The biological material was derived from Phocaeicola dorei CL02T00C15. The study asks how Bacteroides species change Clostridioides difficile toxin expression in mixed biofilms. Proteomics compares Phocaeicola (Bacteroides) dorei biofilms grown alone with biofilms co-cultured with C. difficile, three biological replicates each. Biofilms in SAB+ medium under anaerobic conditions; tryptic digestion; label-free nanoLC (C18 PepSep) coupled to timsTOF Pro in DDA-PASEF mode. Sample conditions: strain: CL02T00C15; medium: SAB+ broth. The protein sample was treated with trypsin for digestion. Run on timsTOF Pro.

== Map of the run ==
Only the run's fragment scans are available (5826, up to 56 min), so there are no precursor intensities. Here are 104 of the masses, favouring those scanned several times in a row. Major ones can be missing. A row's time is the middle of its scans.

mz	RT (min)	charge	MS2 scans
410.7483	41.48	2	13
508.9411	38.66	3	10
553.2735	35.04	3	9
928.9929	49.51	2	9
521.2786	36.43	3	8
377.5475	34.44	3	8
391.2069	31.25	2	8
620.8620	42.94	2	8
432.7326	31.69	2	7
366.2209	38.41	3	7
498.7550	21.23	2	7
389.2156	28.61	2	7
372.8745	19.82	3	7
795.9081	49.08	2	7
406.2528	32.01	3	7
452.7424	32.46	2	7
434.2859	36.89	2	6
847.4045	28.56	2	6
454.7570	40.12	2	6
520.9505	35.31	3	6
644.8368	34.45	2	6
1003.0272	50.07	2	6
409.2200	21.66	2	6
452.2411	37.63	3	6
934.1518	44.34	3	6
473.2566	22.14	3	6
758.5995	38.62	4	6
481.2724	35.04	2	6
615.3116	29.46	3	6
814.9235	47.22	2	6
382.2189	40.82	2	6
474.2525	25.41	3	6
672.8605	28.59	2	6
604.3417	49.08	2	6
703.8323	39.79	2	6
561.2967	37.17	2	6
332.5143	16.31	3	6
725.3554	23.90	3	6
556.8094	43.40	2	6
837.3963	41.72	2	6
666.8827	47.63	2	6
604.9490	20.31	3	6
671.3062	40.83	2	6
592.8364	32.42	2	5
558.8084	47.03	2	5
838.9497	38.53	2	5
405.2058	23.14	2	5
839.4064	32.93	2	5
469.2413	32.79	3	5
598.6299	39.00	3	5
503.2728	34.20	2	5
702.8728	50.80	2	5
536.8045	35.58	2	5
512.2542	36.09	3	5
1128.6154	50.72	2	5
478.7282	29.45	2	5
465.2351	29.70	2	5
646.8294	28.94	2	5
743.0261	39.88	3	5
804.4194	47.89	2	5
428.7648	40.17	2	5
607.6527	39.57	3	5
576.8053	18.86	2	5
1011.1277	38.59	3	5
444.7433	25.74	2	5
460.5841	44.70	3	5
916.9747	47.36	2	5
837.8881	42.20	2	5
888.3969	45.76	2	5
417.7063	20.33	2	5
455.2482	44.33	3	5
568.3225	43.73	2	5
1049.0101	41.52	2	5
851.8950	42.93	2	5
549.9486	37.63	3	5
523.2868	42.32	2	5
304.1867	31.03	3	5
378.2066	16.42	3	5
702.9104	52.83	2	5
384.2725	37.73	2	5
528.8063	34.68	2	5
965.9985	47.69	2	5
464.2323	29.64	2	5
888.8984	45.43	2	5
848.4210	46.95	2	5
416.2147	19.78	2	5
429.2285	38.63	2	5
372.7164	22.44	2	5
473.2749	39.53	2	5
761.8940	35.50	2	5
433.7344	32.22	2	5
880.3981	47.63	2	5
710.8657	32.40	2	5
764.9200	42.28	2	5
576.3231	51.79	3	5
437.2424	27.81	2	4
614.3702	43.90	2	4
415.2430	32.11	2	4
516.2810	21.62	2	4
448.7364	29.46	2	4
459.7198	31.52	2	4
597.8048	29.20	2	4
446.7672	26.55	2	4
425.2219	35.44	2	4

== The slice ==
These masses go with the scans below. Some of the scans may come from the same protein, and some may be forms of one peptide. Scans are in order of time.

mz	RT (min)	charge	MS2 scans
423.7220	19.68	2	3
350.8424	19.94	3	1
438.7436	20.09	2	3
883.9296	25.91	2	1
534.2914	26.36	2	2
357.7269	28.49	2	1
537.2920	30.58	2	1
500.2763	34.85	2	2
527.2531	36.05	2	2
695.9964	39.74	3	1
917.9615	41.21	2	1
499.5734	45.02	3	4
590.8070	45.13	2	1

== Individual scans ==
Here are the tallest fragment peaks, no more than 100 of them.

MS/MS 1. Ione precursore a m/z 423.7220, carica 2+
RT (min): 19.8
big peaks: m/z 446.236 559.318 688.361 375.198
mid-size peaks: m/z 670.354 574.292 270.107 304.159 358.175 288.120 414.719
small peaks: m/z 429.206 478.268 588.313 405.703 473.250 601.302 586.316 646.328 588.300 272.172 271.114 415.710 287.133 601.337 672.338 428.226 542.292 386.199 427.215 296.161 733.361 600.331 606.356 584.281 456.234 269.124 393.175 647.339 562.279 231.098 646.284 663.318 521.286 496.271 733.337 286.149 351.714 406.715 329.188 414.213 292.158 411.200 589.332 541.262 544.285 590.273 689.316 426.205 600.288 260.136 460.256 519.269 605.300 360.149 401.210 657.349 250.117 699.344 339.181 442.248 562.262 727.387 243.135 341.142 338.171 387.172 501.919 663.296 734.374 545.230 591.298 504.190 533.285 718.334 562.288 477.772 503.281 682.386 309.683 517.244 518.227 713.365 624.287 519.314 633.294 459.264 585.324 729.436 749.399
Shortlist:
- GTEIAAER | 0.99
Labelled peaks:
* 231.098 = int. TE
* 243.135 = int. EI
* 270.107 = b3-H2O+
* 286.149 = y2-H2O+
* 287.133 = y2-NH3+
* 288.120 = b3+
* 304.159 = y2+
* 358.175 = y3-NH3+
* 375.198 = y3+
* 386.199 = y7-H2O++
* 414.719 = precursor-H2O++
* 428.226 = y4-H2O+
* 429.206 = y4-NH3+
* 446.236 = y4+
* 542.292 = y5-NH3+
* 559.318 = y5+
* 670.354 = y6-H2O+
* 688.361 = y6+

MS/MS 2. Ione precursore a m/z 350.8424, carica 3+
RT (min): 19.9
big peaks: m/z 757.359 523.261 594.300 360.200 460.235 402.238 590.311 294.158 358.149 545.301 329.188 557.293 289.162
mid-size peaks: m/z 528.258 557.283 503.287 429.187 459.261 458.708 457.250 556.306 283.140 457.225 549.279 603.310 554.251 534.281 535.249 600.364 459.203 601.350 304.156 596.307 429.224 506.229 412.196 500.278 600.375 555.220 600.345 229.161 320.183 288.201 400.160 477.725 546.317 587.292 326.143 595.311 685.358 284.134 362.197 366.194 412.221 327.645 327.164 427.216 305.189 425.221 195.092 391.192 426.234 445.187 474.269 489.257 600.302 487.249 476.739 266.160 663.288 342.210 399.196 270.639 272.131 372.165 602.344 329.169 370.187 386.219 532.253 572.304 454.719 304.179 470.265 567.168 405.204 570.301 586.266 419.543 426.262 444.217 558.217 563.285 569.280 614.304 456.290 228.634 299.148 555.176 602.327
Shortlist:
- VGHYAYANR | 0.99
Labelled peaks:
* 266.160 = a3+
* 272.131 = y2-NH3+
* 289.162 = y2+
* 294.158 = b3+
* 358.149 = int. GHY
* 360.200 = y3+
* 372.165 = int. HYA
* 429.187 = int. GHYA
* 429.224 = a4+
* 457.225 = b4+
* 506.229 = y4-NH3+
* 523.261 = y4+
* 528.258 = b5+
* 594.300 = y5+
* 757.359 = y6+

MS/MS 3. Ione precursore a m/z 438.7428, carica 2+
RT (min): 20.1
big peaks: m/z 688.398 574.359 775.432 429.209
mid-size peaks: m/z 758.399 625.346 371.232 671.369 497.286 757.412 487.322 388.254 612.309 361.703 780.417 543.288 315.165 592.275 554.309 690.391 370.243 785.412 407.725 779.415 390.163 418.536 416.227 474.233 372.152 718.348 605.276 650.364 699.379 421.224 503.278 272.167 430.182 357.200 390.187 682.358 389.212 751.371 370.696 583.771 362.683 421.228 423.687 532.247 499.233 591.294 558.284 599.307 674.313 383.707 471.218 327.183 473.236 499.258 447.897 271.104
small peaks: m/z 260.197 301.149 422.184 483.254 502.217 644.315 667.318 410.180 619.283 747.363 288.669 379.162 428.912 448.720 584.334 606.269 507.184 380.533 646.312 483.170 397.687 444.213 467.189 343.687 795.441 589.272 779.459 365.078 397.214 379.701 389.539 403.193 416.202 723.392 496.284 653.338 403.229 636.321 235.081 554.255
Shortlist:
- TSNSVQIK | 0.99
Labelled peaks:
* 260.197 = y2+
* 301.149 = int. NSV
* 315.165 = int. SVQ
* 370.243 = y3-H2O+
* 371.232 = y3-NH3+
* 372.152 = b4-H2O+
* 379.701 = y7-NH3++
* 388.254 = y3+
* 390.163 = b4+
* 429.209 = int. NSVQ
* 471.218 = b5-H2O+
* 487.322 = y4+
* 574.359 = y5+
* 671.369 = y6-NH3+
* 688.398 = y6+
* 757.412 = y7-H2O+
* 758.399 = y7-NH3+
* 775.432 = y7+

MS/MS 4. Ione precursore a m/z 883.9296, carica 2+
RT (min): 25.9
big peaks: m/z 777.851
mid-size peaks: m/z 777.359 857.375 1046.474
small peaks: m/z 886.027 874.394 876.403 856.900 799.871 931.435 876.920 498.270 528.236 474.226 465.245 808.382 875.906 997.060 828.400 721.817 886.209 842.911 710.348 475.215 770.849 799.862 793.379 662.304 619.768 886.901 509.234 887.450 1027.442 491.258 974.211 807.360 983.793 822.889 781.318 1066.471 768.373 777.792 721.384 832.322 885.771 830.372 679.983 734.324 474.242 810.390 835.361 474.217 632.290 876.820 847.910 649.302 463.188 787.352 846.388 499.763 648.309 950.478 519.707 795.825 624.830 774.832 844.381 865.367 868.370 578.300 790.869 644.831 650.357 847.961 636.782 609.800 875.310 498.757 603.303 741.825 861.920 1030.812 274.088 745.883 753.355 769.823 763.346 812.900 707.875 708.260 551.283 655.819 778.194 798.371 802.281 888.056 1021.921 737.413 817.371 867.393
Shortlist:
- VLPPDQAN(+0.98)GVGGGNNSGGR | 0.45
Labelled peaks:
* 509.234 = int. PPDQA
* 650.357 = b6+
* 721.384 = b7+
* 777.851 = y17++
* 857.375 = y10-NH3+
* 876.403 = b9-NH3+
* 931.435 = y11+
* 1046.474 = y12+

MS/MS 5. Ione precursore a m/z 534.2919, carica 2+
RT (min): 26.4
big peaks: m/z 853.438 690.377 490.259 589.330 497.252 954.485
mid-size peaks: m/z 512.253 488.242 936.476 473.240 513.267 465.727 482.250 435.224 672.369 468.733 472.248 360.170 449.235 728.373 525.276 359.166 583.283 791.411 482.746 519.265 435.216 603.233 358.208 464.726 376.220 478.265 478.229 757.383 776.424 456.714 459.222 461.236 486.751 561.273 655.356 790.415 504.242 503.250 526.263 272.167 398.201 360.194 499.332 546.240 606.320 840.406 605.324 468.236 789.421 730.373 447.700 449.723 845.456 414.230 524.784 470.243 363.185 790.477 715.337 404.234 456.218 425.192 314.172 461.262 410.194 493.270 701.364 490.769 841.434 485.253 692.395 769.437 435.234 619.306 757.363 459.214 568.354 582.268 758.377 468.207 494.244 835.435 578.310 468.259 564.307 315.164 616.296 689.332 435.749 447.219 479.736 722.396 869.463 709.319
Shortlist:
- LTYTVNTQK | 0.99
Labelled peaks:
* 315.164 = int. TVN
* 358.208 = y3-H2O+
* 360.194 = b3-H2O+
* 376.220 = y3+
* 461.236 = b4-H2O+
* 472.248 = y4-H2O+
* 473.240 = y4-NH3+
* 478.229 = int. YTVN
* 490.259 = y4+
* 525.276 = precursor-H2O++
* 578.310 = b5+
* 589.330 = y5+
* 672.369 = y6-H2O+
* 690.377 = y6+
* 835.435 = y7-H2O+
* 853.438 = y7+
* 936.476 = y8-H2O+
* 954.485 = y8+

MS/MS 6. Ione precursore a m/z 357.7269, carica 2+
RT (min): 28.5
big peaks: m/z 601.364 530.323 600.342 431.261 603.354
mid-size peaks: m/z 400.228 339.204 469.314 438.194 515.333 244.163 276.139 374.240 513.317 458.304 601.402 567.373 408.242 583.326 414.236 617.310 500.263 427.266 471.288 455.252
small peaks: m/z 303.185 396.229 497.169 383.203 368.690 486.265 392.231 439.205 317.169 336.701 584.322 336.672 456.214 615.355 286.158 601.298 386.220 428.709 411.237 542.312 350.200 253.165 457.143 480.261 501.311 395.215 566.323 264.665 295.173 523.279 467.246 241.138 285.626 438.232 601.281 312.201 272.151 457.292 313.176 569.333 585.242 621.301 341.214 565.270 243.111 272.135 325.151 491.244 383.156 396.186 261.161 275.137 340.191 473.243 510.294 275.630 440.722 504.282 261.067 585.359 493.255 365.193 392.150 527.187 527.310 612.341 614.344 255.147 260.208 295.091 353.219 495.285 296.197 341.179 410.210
Shortlist:
- IAVGNLK | 0.90
Labelled peaks:
* 341.214 = b4+
* 374.240 = y3+
* 414.236 = y4-NH3+
* 431.261 = y4+
* 438.232 = b5-NH3+
* 530.323 = y5+
* 601.364 = y6+

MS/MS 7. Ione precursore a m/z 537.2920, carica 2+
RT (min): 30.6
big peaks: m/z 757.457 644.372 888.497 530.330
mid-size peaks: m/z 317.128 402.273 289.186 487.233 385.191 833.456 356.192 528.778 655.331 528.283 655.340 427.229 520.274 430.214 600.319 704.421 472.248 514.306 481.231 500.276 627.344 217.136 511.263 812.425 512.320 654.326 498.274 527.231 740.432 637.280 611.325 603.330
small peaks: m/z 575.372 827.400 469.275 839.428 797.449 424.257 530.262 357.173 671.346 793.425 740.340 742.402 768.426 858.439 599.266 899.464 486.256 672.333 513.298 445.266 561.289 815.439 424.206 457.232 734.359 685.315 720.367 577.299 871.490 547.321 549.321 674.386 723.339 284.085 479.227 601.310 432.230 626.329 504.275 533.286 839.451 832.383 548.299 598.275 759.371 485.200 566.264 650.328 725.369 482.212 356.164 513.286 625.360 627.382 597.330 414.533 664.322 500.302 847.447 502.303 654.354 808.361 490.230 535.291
Shortlist:
- GQMLNQIAAK | 0.99
Labelled peaks:
* 289.186 = y3+
* 317.128 = b3+
* 356.192 = int. LNQ
* 402.273 = y4+
* 427.229 = int. NQIA
* 430.214 = b4+
* 469.275 = int. LNQI
* 487.233 = int. QMLN
* 513.298 = y5-NH3+
* 527.231 = b5-NH3+
* 528.283 = precursor-H2O++
* 528.778 = precursor-NH3++
* 530.330 = y5+
* 627.344 = y6-NH3+
* 644.372 = y6+
* 740.432 = y7-NH3+
* 757.457 = y7+
* 888.497 = y8+

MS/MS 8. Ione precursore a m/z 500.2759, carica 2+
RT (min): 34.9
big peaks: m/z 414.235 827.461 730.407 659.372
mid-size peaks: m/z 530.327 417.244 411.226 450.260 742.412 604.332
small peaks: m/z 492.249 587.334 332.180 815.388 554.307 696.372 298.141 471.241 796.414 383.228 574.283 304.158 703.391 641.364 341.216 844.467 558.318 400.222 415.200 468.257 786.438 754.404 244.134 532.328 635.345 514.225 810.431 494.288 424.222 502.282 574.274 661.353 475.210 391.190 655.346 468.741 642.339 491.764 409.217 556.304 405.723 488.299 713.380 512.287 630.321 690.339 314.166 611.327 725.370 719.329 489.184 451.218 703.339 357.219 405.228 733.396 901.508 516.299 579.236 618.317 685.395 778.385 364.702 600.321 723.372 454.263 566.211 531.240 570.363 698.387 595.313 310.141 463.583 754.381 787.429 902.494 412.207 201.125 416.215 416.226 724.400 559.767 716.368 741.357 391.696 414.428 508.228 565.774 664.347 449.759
Shortlist:
- TAPAELLER | 0.99
Labelled peaks:
* 298.141 = int. PAE
* 304.158 = y2+
* 400.222 = y3-NH3+
* 405.228 = y7-H2O++
* 405.723 = y7-NH3++
* 411.226 = int. PAEL
* 414.235 = y7++
* 417.244 = y3+
* 449.759 = y8++
* 491.764 = precursor-NH3++
* 530.327 = y4+
* 641.364 = y5-H2O+
* 642.339 = y5-NH3+
* 659.372 = y5+
* 713.380 = y6-NH3+
* 730.407 = y6+
* 810.431 = y7-NH3+
* 827.461 = y7+

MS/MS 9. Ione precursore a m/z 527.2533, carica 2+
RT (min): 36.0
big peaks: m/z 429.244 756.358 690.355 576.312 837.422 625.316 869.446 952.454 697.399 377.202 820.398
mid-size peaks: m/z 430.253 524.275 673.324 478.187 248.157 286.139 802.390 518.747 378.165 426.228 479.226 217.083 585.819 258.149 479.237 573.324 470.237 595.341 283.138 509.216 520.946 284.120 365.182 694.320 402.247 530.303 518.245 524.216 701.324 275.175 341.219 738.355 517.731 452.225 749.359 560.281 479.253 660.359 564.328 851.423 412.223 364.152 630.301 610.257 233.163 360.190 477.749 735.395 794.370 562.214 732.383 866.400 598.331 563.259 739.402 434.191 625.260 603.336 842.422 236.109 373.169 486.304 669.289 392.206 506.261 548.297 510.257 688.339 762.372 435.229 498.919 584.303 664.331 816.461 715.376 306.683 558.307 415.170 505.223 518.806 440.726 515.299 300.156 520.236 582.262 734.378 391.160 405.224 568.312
Shortlist:
- TDFNFPGQK | 0.99
Labelled peaks:
* 217.083 = b2+
* 258.149 = y2-NH3+
* 275.175 = y2+
* 283.138 = int. PGQ
* 364.152 = b3+
* 412.223 = y4-NH3+
* 429.244 = y4+
* 478.187 = b4+
* 518.245 = precursor-H2O++
* 518.747 = precursor-NH3++
* 524.216 = int. DFNF
* 576.312 = y5+
* 625.260 = b5+
* 673.324 = y6-NH3+
* 690.355 = y6+
* 820.398 = y7-NH3+
* 837.422 = y7+
* 952.454 = y8+

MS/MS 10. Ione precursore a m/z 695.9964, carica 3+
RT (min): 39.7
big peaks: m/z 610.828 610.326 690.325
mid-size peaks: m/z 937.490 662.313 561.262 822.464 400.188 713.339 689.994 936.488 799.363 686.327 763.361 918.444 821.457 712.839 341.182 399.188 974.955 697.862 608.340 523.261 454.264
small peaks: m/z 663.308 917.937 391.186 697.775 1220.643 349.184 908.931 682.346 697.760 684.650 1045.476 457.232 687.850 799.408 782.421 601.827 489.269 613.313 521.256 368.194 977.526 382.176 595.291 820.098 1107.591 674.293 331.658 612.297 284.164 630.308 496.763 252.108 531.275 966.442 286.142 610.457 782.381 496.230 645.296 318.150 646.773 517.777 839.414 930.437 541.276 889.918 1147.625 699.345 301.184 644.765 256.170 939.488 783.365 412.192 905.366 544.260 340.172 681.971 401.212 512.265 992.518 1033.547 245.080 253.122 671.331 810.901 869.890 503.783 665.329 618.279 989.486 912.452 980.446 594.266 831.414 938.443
Shortlist:
- HNGTIYLMDEIHTPDSSR | 0.99
Labelled peaks:
* 252.108 = b2+
* 331.658 = y6++
* 349.184 = y3+
* 391.186 = y7-H2O++
* 400.188 = y7++
* 521.256 = y9++
* 523.261 = b5+
* 561.262 = y5+
* 662.313 = y6+
* 686.327 = b6+
* 689.994 = precursor-H2O+++
* 690.325 = precursor-NH3+++
* 712.839 = b12++
* 713.339 = b12++ M+1
* 763.361 = b13++
* 782.381 = b7-NH3+
* 799.363 = y7+
* 799.408 = b7+
* 908.931 = y16-H2O++
* 912.452 = y8+
* 917.937 = y16++
* 918.444 = y16++ M+1
* 930.437 = b8+
* 966.442 = y17-NH3++
* 974.955 = y17++
* 1045.476 = b9+

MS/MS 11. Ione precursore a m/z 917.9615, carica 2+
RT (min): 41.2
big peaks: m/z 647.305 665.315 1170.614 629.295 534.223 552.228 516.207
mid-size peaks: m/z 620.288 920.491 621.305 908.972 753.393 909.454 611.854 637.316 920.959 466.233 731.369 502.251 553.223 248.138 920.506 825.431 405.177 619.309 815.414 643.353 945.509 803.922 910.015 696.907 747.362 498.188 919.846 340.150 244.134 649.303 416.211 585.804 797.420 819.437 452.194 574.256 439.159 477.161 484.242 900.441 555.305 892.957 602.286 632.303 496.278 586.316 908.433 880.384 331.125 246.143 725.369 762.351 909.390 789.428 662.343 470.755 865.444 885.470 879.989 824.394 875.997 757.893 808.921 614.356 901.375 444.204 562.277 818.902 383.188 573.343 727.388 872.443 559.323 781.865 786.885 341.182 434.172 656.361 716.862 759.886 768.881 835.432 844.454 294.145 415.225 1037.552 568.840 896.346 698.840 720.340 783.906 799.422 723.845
Shortlist:
- EGTYTIPGATIVADGQNK | 0.90
Labelled peaks:
* 244.134 = y2-NH3+
* 534.223 = b5-H2O+
* 552.228 = b5+
* 585.804 = y12++
* 632.303 = y6+
* 637.316 = a6+
* 647.305 = b6-H2O+
* 665.315 = b6+
* 731.369 = y7+
* 844.454 = y8+
* 909.454 = precursor-NH3++
* 945.509 = y9+
* 1170.614 = y12+

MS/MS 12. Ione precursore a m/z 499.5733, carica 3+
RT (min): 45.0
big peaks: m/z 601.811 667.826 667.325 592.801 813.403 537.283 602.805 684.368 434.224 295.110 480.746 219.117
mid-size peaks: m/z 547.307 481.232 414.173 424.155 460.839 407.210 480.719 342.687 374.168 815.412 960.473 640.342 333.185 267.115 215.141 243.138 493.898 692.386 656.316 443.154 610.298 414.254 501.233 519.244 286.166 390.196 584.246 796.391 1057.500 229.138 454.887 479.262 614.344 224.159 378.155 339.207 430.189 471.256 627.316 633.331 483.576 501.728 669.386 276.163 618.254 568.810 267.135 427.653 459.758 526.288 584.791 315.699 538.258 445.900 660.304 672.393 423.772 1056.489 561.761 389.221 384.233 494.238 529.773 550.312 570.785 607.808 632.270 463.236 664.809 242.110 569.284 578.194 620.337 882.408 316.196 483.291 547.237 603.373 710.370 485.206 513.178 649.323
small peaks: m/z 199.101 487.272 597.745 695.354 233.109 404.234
Shortlist:
- YMELFEHITGEK | 0.99
Labelled peaks:
* 215.141 = int. IT
* 267.115 = a2+
* 295.110 = b2+
* 342.687 = y6++
* 407.210 = y7++
* 414.173 = int. FEH
* 424.155 = b3+
* 434.224 = y4+
* 480.746 = y8++
* 493.898 = precursor-NH3+++
* 519.244 = int. ELFE
* 537.283 = y9++
* 547.307 = y5+
* 592.801 = y10-H2O++
* 601.811 = y10++
* 667.325 = y11++
* 667.826 = y11++ M+1
* 684.368 = y6+
* 796.391 = y7-NH3+
* 813.403 = y7+
* 960.473 = y8+

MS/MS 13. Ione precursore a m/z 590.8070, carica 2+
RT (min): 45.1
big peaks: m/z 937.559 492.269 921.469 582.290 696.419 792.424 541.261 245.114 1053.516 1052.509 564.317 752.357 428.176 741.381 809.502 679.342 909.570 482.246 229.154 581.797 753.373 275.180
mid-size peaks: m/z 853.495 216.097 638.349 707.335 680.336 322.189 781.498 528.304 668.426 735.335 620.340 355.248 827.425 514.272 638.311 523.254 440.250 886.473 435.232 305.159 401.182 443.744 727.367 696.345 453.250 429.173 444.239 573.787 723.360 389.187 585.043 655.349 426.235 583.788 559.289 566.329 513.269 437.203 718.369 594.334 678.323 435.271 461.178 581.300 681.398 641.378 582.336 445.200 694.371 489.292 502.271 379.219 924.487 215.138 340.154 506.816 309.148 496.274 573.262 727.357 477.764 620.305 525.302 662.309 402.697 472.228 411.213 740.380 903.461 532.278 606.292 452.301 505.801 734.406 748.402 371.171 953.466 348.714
Shortlist:
- KMELDELFR | 0.99
Labelled peaks:
* 305.159 = y2-NH3+
* 309.148 = b5++
* 322.189 = y2+
* 371.171 = b3-H2O+
* 389.187 = b3+
* 435.271 = y3+
* 502.271 = b4+
* 564.317 = y4+
* 581.797 = precursor-H2O++
* 582.290 = precursor-NH3++
* 662.309 = y5-NH3+
* 679.342 = y5+
* 792.424 = y6+
* 903.461 = y7-H2O+
* 921.469 = y7+
* 1052.509 = y8+
* 1053.516 = y8+ M+1

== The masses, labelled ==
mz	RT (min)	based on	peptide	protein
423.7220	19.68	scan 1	GTEIAAER	purC
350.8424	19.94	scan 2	VGHYAYANR	D-2-hydroxyacid dehydrogenase (A0AB35CCR5)
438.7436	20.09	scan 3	TSNSVQIK	Protein BatD (A0AA37KMF0)
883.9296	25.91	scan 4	VLPPDQAN(+0.98)GVGGGNNSGGR (only a guess)	Protein BatD (A0AA37KMF0), if the peptide is right
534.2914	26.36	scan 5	LTYTVNTQK	Protein BatD (A0AA37KMF0)
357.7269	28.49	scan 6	IAVGNLK	D-2-hydroxyacid dehydrogenase (A0AB35CCR5)
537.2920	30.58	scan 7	GQMLNQIAAK	purC
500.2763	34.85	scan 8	TAPAELLER	D-2-hydroxyacid dehydrogenase (A0AB35CCR5)
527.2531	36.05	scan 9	TDFNFPGQK	purC
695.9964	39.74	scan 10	HNGTIYLMDEIHTPDSSR	purC
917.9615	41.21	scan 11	EGTYTIPGATIVADGQNK	Protein BatD (A0AA37KMF0)
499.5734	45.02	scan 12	YMELFEHITGEK	purC
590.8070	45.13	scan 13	KMELDELFR	D-2-hydroxyacid dehydrogenase (A0AB35CCR5)

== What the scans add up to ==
- Scans 1, 7, 9, 10 and 12: 5 peptides of Phosphoribosylaminoimidazole-succinocarboxamide synthase (purC, A0A5C6LIW6). These scans cover residues 8-16, 57-66, 186-193, 207-224 and 281-292 of its 314 residues.
- Scans 2, 6, 8 and 13: 4 peptides of D-2-hydroxyacid dehydrogenase (KSU80_19600, A0AB35CCR5). These scans cover residues 33-41, 117-125, 190-198 and 299-305 of its 318 residues.
- Scans 3, 5 and 11: 3 peptides of Protein BatD (CE91St7_37010, A0AA37KMF0). These scans cover residues 41-49 and 99-124 of its 611 residues. Scan 4 may belong here too.